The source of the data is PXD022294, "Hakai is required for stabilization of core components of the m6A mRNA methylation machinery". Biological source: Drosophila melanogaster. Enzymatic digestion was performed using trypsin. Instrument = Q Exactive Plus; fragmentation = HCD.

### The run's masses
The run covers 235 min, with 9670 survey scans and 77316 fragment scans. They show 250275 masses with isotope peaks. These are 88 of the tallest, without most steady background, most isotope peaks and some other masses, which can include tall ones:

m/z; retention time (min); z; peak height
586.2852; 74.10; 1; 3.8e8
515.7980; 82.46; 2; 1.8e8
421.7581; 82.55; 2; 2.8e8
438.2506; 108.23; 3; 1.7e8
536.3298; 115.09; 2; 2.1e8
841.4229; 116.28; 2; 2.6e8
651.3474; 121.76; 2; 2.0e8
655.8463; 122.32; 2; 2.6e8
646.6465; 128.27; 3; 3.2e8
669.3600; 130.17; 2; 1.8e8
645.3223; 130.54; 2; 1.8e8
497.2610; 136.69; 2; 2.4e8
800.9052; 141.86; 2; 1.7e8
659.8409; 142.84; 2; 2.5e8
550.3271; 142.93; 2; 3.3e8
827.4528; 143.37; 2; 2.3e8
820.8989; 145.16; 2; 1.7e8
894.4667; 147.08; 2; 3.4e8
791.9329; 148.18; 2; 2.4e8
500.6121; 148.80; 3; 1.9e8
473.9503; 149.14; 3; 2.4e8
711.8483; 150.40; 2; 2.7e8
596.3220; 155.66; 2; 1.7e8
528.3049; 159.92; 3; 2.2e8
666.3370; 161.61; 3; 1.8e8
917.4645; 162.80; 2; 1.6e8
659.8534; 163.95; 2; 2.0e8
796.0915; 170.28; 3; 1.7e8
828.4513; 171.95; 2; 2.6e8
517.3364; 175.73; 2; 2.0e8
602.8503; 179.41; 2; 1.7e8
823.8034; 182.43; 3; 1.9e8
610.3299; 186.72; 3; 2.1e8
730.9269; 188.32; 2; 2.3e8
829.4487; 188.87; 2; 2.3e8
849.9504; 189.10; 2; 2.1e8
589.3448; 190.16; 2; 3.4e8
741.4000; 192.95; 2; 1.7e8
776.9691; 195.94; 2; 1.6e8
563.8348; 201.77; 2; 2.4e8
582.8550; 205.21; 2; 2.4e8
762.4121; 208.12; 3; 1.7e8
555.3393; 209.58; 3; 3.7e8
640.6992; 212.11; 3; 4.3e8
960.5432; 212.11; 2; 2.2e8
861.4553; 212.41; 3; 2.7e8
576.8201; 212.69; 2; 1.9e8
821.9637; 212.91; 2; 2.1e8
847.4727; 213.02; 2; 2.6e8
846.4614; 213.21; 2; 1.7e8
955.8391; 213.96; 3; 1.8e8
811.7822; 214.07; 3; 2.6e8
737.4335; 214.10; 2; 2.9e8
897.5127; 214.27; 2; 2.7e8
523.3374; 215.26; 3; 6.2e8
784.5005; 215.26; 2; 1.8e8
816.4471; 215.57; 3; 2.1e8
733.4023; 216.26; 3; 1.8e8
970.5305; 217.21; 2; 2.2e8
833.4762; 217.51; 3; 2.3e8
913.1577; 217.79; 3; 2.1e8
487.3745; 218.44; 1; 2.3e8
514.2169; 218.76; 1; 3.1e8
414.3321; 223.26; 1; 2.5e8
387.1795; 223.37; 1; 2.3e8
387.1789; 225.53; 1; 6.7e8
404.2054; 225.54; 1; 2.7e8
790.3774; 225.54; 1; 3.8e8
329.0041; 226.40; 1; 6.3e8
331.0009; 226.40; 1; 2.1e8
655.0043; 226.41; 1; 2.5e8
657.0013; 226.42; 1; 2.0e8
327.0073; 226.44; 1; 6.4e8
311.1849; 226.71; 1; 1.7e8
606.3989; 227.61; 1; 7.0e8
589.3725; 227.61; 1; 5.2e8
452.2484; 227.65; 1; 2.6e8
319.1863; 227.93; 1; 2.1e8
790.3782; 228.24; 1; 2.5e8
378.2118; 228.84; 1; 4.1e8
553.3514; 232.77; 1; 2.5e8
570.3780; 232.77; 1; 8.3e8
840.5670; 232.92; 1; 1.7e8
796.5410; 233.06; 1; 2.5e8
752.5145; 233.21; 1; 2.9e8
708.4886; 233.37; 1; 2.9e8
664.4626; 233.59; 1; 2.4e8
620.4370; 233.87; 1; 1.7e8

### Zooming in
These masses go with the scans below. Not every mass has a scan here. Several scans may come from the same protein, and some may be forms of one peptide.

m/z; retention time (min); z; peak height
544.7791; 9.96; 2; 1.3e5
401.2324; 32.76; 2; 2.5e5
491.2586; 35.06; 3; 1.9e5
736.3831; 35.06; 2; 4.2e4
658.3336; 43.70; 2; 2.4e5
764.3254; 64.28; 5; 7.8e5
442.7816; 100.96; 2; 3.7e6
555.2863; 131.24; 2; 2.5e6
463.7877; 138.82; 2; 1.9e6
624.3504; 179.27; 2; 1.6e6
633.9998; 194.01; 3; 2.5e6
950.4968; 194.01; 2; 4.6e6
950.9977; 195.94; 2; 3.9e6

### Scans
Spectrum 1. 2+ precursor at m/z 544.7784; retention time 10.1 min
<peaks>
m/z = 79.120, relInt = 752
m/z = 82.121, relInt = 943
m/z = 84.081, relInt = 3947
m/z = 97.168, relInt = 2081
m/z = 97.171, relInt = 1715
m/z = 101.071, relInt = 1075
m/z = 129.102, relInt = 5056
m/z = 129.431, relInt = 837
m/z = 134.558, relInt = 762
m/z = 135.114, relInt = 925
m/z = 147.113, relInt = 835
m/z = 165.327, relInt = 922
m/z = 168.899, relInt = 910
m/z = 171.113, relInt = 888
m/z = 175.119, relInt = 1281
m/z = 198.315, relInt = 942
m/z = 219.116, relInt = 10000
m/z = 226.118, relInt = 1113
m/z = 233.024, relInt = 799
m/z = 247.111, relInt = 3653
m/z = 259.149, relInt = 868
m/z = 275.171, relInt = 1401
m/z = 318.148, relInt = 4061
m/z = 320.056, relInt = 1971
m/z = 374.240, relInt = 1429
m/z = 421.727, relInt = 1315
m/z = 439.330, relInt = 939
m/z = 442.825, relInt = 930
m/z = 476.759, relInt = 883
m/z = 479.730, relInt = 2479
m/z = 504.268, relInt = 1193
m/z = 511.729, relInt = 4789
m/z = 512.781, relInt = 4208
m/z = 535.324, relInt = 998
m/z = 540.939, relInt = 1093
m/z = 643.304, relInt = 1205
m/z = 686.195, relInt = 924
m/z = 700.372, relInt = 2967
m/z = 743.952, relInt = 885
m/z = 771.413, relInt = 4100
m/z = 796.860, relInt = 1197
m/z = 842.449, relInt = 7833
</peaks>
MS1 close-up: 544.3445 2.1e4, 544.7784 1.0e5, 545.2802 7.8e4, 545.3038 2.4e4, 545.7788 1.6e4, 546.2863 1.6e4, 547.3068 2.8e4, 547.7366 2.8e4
Best hit: no confident match

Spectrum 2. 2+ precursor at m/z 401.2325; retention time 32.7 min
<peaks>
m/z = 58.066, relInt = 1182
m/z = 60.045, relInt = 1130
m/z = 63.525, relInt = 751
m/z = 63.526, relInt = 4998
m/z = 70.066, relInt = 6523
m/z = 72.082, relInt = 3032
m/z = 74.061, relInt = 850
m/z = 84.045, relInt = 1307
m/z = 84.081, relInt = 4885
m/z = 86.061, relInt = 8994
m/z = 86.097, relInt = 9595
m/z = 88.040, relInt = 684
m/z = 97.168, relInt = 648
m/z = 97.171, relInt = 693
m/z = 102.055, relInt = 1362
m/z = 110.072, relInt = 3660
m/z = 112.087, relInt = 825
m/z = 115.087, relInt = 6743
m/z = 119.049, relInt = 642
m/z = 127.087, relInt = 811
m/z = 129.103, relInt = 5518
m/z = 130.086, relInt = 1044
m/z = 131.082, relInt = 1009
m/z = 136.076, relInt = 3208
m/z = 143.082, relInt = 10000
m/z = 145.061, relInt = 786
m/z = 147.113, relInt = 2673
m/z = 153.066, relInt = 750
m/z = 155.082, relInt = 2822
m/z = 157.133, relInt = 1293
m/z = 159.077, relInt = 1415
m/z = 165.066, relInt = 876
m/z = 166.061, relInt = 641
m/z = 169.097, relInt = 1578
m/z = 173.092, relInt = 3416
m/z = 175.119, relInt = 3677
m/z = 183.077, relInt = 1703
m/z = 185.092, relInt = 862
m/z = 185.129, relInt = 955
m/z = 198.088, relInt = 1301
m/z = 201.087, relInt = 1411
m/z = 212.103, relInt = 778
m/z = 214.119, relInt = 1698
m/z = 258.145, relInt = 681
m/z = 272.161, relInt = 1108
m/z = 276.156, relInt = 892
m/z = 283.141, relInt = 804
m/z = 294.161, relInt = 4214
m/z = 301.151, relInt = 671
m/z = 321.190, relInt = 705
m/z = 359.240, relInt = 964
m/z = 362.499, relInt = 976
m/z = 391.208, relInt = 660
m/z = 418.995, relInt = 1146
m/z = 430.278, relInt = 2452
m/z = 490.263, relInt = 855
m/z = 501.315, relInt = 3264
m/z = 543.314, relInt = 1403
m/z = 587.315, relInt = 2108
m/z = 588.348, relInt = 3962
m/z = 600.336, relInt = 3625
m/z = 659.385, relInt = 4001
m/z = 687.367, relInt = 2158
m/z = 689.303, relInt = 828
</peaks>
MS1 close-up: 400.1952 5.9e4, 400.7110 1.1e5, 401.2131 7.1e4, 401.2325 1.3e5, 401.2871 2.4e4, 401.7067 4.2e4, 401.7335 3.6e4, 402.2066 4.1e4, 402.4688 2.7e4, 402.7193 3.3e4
Best hit: AAASAALAR
Estimated confidence: almost certain
Protein: UBX domain-containing protein 6 (amls, Q7K0S5)
Peak labels:
mz,ion
143.082,b2
86.097,imm L/I
115.087,a2
659.385,y7
588.348,y6
175.119,y1
501.315,y5
430.278,y4
214.119,b3
60.045,imm S
359.240,y3
112.087,imm R-17
283.141,b4-18
321.190,y7-18^2
301.151,b4

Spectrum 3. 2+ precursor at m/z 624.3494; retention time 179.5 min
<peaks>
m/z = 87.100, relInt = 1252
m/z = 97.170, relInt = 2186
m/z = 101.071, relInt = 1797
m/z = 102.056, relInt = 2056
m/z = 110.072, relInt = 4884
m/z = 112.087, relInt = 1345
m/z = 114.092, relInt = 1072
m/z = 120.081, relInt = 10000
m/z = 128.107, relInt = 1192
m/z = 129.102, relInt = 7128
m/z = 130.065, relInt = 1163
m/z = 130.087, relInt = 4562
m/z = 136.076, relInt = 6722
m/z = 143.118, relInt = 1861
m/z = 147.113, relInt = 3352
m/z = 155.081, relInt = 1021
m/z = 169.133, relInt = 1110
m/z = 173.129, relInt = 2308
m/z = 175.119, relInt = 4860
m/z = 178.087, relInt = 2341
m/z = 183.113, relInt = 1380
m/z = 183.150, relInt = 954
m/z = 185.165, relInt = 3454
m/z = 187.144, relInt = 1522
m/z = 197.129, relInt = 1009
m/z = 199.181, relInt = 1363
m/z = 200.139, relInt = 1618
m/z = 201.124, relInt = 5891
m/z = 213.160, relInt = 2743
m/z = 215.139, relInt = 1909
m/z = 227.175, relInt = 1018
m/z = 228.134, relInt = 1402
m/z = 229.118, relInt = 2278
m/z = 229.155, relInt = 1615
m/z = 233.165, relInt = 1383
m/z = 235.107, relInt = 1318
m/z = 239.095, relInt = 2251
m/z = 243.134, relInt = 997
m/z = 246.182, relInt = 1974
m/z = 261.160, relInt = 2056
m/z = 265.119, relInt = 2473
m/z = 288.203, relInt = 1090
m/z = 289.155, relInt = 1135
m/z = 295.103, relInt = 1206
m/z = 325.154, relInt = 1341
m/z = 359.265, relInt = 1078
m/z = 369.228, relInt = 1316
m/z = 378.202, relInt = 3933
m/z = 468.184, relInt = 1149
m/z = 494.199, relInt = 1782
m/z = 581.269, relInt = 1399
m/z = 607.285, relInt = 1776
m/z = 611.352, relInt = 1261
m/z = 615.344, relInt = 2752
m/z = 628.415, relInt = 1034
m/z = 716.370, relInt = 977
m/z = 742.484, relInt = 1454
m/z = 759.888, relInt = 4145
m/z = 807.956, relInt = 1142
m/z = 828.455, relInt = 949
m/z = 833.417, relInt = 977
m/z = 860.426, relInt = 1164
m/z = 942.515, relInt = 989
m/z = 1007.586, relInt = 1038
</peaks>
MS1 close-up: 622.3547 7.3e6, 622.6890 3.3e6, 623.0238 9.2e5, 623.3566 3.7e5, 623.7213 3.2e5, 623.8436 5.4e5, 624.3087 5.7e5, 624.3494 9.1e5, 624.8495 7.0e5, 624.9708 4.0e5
Best hit: not identified

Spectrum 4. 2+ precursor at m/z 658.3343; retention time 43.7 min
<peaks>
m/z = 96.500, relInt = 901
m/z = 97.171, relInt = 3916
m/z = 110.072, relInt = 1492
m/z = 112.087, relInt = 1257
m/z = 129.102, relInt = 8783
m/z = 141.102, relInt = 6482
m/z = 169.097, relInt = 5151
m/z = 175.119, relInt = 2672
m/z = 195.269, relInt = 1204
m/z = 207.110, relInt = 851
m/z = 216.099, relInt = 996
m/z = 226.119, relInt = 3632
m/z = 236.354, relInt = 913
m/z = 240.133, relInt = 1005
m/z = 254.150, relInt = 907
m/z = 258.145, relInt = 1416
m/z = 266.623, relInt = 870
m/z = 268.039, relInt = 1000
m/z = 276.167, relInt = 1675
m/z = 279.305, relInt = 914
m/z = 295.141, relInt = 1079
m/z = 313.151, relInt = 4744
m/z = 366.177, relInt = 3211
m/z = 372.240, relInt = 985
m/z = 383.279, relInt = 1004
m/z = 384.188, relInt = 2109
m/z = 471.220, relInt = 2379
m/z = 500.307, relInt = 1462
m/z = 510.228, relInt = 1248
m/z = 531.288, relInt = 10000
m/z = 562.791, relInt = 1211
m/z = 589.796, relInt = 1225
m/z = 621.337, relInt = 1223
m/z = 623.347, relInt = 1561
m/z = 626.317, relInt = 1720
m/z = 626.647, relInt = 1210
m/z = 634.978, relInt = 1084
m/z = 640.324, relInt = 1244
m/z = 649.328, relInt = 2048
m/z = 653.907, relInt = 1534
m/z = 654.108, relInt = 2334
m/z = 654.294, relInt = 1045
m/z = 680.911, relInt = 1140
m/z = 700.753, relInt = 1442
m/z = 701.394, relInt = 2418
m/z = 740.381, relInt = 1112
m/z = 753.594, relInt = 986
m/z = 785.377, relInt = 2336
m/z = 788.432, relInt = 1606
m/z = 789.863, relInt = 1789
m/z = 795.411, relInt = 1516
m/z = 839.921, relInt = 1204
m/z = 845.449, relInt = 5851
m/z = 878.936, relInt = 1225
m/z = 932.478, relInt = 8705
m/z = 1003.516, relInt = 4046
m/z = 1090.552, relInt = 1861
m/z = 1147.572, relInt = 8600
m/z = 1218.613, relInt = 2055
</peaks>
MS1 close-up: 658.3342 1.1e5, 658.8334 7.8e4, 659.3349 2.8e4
Best hit: PAGSASGSGIPASTR
Estimated confidence: almost certain
Protein: non-specific serine/threonine protein kinase (sti, M9PI41)
Peak labels:
mz,ion
531.288,y5
932.478,y10
1147.572,y13
141.102,a2
845.449,y9
169.097,b2
313.151,b4
1003.516,y11
226.119,b3
366.177,b5-18
175.119,y1
701.394,y7
471.220,b6
785.377,b10
384.188,b5
1218.613,y14
649.328,p-18^2
1090.552,y12
276.167,y2
788.432,y8
258.145,int(SGI)
112.087,imm R-17
510.228,b7-18
295.141,b4-18
240.133,int(SGI-18)
216.099,int(AGS)

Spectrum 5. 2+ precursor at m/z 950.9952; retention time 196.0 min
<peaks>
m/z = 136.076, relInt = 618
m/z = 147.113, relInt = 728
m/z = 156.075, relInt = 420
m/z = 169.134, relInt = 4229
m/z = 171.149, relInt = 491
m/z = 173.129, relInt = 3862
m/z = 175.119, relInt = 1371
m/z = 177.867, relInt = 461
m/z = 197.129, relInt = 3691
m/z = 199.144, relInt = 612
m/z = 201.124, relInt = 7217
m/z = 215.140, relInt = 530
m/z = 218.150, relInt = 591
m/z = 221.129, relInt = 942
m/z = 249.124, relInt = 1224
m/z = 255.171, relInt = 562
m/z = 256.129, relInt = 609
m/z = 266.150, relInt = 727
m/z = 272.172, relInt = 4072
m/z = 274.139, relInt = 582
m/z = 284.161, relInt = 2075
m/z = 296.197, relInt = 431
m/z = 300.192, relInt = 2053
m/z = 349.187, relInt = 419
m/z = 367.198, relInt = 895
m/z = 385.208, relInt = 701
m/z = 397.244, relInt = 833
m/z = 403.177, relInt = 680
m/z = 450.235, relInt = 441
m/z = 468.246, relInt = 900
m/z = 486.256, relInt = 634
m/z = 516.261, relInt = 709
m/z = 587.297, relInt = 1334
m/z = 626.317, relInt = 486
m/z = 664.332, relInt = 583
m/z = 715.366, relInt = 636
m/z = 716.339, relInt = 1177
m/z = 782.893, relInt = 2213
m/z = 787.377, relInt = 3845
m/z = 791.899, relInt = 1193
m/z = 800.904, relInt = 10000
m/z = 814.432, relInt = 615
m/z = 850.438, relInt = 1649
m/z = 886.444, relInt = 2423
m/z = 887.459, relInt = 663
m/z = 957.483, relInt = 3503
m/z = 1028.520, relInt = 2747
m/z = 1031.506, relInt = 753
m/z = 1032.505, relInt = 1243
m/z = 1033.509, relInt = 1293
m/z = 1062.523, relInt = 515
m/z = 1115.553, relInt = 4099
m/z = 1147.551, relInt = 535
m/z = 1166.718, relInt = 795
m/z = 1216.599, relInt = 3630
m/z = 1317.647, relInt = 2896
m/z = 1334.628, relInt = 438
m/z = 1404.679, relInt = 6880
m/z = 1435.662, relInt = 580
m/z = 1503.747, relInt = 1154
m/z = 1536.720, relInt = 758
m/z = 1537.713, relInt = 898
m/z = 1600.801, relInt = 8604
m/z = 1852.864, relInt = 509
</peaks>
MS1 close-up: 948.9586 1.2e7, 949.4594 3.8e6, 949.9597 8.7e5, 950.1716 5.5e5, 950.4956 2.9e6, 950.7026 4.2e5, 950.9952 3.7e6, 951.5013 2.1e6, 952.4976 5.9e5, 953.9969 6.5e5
Best hit: SIVPVSTTSAAVAEAIC(+125.05)R via the M+1 peak
Estimated confidence: almost certain
Protein: non-specific serine/threonine protein kinase (sti, M9PI41)
Peak labels:
mz,ion
800.904,y15^2
1600.801,y15
201.124,b2
1404.679,y13
169.134,int(VP-28)
1115.553,y10
173.129,a2
787.377,y6
197.129,int(VP)
1216.599,y11
957.483,y8
1317.647,y12
1028.520,y9
886.444,y7
284.161,int(PVS)
300.192,b3
850.438,y16^2
175.119,y1
587.297,y4
791.899,y15-18^2
716.339,y5
1503.747,y14
397.244,b4
266.150,int(PVS-18)
516.261,y3
385.208,int(PVST)
403.177,y2
486.256,int(PVSTT)
296.197,int(VPV)

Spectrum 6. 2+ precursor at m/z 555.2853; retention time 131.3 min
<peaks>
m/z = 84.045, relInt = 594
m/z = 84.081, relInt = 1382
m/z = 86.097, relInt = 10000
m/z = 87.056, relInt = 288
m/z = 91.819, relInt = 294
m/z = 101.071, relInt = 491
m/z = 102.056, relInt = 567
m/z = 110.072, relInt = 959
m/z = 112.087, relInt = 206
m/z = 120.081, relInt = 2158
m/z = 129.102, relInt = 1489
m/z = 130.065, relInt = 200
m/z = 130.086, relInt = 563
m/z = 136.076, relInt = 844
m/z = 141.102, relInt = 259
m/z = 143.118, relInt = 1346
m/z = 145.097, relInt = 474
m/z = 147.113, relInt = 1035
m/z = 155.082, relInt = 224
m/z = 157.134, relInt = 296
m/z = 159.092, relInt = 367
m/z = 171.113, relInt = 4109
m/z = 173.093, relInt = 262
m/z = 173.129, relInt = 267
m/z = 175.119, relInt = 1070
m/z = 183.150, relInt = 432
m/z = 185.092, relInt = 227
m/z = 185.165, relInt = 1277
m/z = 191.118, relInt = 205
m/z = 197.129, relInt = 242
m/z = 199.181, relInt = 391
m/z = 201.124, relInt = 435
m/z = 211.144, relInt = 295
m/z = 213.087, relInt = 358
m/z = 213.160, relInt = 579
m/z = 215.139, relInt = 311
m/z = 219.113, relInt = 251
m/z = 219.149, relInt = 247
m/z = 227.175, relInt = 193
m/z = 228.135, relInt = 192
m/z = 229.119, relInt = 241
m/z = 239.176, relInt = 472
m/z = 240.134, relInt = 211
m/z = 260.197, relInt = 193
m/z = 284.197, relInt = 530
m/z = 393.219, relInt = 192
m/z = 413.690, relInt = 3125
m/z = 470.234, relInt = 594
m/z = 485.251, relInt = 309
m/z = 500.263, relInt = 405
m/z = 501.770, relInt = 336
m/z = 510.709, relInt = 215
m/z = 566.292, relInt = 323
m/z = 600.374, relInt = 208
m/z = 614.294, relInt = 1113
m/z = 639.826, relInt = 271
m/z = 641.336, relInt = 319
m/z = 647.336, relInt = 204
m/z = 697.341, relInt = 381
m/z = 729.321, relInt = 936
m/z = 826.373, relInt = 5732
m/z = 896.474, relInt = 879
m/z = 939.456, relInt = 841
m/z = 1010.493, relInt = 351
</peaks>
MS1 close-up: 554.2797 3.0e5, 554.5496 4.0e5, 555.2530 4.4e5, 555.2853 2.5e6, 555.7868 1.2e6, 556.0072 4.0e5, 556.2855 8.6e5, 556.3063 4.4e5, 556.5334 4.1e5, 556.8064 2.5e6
Best hit: VALPDEFYR
Estimated confidence: almost certain
Protein: UBX domain-containing protein 6 (amls, Q7K0S5)
Peak labels:
mz,ion
86.097,imm L/I
826.373,y6
171.113,b2
413.690,y6^2
120.081,imm F
143.118,a2
614.294,y4
175.119,y1
729.321,y5
136.076,imm Y
939.456,y7
84.045,imm E-18
470.234,y7^2
102.056,imm E
284.197,b3
183.150,int(LP-28)
213.087,int(PD)
1010.493,y8
485.251,y3
211.144,int(LP)
185.092,int(PD-28)
112.087,imm R-17

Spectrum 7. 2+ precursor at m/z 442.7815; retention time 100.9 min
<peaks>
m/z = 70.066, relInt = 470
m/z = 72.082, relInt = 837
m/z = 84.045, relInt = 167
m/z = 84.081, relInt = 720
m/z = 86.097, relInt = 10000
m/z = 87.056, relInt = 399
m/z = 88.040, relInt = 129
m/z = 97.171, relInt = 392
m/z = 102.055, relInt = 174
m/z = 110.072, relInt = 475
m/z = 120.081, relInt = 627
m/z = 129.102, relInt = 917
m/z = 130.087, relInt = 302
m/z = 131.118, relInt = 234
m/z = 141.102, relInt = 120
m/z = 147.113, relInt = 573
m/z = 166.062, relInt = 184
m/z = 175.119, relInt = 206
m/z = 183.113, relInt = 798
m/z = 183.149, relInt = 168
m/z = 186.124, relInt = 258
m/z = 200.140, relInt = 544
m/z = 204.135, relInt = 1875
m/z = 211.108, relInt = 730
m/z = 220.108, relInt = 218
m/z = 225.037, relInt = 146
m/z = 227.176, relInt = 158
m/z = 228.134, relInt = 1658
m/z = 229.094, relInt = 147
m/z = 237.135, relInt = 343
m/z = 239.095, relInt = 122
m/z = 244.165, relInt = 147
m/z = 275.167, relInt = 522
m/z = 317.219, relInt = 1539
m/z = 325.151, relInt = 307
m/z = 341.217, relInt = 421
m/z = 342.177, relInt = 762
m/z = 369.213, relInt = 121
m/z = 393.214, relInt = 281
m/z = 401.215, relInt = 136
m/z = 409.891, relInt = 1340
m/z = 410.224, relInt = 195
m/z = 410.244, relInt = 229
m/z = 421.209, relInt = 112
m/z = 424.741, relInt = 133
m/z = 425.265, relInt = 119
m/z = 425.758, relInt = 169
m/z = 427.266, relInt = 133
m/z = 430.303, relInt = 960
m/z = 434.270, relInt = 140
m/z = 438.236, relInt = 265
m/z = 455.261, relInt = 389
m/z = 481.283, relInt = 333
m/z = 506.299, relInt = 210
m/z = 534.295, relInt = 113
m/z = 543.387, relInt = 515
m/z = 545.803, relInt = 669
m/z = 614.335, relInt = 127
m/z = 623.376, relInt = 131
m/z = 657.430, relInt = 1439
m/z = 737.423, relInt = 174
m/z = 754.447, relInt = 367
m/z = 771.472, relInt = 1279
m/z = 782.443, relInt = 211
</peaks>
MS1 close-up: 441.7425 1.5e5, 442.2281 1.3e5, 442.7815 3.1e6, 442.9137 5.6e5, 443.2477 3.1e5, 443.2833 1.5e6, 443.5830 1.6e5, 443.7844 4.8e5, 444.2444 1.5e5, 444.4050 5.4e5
Best hit: LNNLILGK
Estimated confidence: almost certain
Protein: non-specific serine/threonine protein kinase (sti, M9PI41)
Peak labels:
mz,ion
86.097,imm L/I
204.135,y2
228.134,b2
317.219,y3
657.430,y6
771.472,y7
430.303,y4
129.102,y1-18
342.177,b3
211.108,b2-17
84.081,imm K-17
147.113,y1
200.140,a2
543.387,y5
341.217,int(NLI)
87.056,imm N
455.261,b4
754.447,y7-17
325.151,b3-17
130.087,y1-17
438.236,b4-17
186.124,y2-18
227.176,int(LI)
229.094,int(NN)
434.270,p-17^2
427.266,a4

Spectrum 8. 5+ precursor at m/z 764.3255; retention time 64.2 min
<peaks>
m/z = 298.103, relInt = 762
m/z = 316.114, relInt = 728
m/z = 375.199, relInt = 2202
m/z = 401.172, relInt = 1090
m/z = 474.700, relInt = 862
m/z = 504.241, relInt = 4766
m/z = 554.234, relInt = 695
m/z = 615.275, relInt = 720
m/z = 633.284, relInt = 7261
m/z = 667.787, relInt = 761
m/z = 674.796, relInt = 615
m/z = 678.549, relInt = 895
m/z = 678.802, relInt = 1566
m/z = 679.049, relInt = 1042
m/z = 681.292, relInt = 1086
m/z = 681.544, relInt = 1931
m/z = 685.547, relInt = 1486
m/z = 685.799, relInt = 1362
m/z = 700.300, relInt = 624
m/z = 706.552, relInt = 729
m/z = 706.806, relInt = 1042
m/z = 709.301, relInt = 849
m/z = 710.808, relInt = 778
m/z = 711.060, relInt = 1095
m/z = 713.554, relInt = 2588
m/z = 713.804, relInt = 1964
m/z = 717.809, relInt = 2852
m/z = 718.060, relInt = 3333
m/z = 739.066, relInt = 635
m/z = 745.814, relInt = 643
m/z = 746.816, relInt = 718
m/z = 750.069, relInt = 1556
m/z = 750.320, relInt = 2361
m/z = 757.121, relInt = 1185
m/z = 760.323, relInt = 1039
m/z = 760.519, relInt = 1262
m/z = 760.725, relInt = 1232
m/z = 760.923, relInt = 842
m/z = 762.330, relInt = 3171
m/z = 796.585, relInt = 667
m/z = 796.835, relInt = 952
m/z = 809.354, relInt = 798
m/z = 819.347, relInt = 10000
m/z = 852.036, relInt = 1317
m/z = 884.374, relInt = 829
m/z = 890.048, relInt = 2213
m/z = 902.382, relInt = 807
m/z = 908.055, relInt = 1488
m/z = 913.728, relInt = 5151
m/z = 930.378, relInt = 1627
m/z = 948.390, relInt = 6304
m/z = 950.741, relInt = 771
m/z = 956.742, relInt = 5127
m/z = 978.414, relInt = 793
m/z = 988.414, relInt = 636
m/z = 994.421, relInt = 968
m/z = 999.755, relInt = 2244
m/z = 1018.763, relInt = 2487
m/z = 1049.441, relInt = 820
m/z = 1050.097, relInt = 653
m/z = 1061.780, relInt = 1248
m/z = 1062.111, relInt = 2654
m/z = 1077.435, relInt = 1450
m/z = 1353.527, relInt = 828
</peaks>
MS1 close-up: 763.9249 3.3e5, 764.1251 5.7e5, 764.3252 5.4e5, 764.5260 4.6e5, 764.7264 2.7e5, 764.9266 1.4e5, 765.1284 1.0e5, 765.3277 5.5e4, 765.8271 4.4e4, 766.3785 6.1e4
Best hit: none found

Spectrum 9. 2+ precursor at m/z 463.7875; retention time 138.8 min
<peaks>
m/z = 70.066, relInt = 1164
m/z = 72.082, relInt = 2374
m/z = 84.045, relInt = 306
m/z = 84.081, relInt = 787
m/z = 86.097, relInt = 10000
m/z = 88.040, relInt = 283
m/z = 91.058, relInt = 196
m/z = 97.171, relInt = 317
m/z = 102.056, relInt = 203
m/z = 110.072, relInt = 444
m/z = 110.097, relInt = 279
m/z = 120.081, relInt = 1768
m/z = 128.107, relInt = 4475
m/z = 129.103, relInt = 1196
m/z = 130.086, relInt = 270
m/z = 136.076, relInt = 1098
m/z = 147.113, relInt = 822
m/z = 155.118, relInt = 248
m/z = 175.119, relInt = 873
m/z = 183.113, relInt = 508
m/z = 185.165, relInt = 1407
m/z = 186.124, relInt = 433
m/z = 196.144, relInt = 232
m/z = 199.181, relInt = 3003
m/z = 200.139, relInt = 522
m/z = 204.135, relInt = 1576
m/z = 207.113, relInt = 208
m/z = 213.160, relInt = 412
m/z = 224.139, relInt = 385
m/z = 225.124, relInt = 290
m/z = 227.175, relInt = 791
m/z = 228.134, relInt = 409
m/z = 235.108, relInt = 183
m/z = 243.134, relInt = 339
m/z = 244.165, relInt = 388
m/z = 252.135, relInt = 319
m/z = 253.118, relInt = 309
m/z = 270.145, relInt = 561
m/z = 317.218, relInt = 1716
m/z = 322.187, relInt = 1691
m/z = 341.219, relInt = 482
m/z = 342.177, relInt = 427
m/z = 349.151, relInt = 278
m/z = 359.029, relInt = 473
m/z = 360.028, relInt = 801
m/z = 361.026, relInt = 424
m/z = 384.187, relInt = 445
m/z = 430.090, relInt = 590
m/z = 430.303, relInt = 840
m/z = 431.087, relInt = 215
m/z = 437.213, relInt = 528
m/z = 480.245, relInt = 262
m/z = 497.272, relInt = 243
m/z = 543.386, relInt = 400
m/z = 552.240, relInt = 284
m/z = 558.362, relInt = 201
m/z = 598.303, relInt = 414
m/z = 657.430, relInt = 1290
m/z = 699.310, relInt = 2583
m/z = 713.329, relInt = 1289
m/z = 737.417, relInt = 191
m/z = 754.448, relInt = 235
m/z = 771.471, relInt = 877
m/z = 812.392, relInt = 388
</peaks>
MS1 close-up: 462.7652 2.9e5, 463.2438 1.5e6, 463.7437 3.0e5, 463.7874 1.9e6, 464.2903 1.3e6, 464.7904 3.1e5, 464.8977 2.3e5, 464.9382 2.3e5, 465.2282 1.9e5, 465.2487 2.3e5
Relative to scan 7, the neutral mass is about 42.01 Da heavier. Recurring here: that scan's y1, y2, y3, y4, y5, y6 and y7. Shifted by that mass: scan 7's b2 to 270.145, b3 to 384.187, b4 to 497.272.
Best hit: (+42.01)-LNNLILGK
Estimated confidence: highly likely
Protein: non-specific serine/threonine protein kinase (sti, M9PI41)
Peak labels:
mz,ion
86.097,imm L/I
128.107,a1
199.181,int(LI-28)
317.218,y3
204.135,y2
657.430,y6
129.103,y1-18
771.471,y7
430.303,y4
147.113,y1
227.175,int(LI)
84.081,imm K-17
270.145,b2
200.139,int(NL-28)
341.219,int(NLI)
384.187,b3
186.124,y2-18
342.177,int(NNL)
228.134,int(NL)
543.386,y5
252.135,b2-18
253.118,b2-17
130.086,y1-17
480.245,b4-17
497.272,b4
754.448,y7-17

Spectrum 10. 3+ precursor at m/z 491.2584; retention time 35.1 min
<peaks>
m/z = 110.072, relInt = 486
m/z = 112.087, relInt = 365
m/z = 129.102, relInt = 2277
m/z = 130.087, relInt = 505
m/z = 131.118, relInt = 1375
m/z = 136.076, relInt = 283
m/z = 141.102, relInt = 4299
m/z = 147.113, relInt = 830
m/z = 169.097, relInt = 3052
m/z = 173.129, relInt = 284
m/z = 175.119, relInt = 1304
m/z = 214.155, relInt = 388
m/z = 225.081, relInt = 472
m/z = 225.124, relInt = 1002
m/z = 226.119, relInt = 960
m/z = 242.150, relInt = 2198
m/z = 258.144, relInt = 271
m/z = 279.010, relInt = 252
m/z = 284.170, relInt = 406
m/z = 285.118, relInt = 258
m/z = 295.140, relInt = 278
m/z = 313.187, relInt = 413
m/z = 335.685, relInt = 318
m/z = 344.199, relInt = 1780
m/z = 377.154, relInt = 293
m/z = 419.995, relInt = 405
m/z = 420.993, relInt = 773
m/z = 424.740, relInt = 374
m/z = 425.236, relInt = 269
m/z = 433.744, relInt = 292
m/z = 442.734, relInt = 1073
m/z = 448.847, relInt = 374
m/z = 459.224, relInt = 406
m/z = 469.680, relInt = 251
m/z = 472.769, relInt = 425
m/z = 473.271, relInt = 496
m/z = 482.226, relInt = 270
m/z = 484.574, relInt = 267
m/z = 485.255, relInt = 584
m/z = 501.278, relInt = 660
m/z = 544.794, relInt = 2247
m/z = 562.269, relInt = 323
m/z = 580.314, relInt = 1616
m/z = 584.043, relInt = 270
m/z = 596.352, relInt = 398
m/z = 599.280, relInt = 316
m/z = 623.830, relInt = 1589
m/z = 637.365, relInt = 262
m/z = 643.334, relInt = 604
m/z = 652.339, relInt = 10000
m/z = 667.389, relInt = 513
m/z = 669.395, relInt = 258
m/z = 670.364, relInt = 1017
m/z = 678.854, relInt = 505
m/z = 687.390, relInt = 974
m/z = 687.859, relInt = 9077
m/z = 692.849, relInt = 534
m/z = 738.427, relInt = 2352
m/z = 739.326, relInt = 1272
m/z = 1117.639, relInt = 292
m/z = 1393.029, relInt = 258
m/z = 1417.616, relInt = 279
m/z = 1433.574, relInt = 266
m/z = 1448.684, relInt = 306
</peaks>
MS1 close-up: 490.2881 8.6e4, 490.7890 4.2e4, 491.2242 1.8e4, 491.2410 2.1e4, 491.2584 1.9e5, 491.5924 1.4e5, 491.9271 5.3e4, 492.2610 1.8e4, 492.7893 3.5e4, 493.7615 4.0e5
Against scan 4, the neutral mass is about 156.10 Da heavier. Recurring here: that scan's b2, b3 and y1. Moved by the same mass: that scan's y5 to 687.390 (y6 here).
Best hit: PAGSASGSGIPASTRR
Estimated confidence: almost certain
Protein: non-specific serine/threonine protein kinase (sti, M9PI41)
Peak labels:
mz,ion
652.339,y14^2
687.859,y15^2
141.102,a2
169.097,b2
544.794,y11^2
344.199,y6^2
580.314,y12^2
623.830,y13^2
175.119,y1
670.364,y6-17
687.390,y6
226.119,b3
501.278,y10^2
643.334,y14-18^2
485.255,p-18^3
678.854,y15-18^2
473.271,y9^2 13C
472.769,y9^2
112.087,imm R-17
335.685,y6-17^2
295.140,b4-18
258.144,int(SGI)

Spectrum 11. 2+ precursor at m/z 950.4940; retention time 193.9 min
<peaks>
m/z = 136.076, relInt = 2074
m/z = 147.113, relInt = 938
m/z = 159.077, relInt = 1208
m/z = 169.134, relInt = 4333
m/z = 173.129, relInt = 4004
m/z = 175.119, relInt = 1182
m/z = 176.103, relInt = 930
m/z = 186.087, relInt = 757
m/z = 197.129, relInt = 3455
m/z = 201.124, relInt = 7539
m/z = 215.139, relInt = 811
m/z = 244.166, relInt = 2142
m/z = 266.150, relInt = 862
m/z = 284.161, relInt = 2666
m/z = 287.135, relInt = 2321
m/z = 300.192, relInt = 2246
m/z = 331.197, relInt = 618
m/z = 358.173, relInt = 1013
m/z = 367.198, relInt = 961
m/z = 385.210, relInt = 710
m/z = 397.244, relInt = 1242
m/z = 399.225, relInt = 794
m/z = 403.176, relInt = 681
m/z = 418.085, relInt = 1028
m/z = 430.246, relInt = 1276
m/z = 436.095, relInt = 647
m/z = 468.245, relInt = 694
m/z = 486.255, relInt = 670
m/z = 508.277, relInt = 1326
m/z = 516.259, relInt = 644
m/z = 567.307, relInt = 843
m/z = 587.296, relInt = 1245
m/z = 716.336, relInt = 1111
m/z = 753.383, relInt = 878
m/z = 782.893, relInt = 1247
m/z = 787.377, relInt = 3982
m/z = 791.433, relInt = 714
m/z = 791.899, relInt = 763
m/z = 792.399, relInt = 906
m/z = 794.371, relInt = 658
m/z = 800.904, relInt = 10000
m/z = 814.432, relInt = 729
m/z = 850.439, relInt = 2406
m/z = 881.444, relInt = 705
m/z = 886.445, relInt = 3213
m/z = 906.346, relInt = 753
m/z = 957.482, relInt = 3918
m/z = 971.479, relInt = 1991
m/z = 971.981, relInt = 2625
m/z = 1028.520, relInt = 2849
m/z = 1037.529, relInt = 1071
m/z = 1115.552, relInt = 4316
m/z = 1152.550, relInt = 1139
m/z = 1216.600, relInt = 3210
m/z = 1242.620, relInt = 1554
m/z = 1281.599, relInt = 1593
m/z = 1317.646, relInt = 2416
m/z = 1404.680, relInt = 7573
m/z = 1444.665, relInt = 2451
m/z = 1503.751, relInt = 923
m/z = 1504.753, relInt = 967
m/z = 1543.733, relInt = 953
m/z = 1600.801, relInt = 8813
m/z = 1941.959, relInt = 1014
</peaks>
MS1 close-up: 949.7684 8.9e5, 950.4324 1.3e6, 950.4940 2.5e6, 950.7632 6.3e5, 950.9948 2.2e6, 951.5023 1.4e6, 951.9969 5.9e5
Best hit: SIVPVSTTSAAVAEAIC(+125.05)R
Estimated confidence: almost certain
Protein: non-specific serine/threonine protein kinase (sti, M9PI41)
Peak labels:
mz,ion
800.904,y15^2
1600.801,y15
1404.680,y13
201.124,b2
169.134,int(VP-28)
1115.552,y10
173.129,a2
787.377,y6
957.482,y8
197.129,int(VP)
886.445,y7
1216.600,y11
1028.520,y9
284.161,int(PVS)
1317.646,y12
850.439,y16^2
300.192,b3
587.296,y4
397.244,b4
159.077,int(SA)
175.119,y1
716.336,y5
1504.753,y14 13C
1503.751,y14
792.399,y15-18^2 13C
266.150,int(PVS-18)
791.899,y15-18^2
385.210,int(PVST)
403.176,y2
486.255,int(PVSTT)
516.259,y3

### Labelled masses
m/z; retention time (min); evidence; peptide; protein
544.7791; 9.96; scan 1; unknown; -
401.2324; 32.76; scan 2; AAASAALAR; amls
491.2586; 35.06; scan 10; PAGSASGSGIPASTRR; sti
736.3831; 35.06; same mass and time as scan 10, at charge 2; PAGSASGSGIPASTRR; sti
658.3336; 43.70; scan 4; PAGSASGSGIPASTR; sti
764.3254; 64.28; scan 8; unknown; -
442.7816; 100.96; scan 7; LNNLILGK; sti
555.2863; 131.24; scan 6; VALPDEFYR; amls
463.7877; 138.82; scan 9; (+42.01)-LNNLILGK; sti
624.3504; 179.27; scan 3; unknown; -
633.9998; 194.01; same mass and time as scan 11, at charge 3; SIVPVSTTSAAVAEAIC(+125.05)R; sti
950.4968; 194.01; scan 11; SIVPVSTTSAAVAEAIC(+125.05)R; sti
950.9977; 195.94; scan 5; SIVPVSTTSAAVAEAIC(+125.05)R via the M+1 peak; sti

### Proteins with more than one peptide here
- Scans 2 and 6: 2 peptides of UBX domain-containing protein 6 (amls, Q7K0S5). These scans cover residues 65-73 and 291-299 of its 441 residues.
- Scans 4, 5, 7, 9, 10 and 11: 4 peptides of non-specific serine/threonine protein kinase (sti, M9PI41). These scans cover residues 15-22 and 30-63 of its 1858 residues.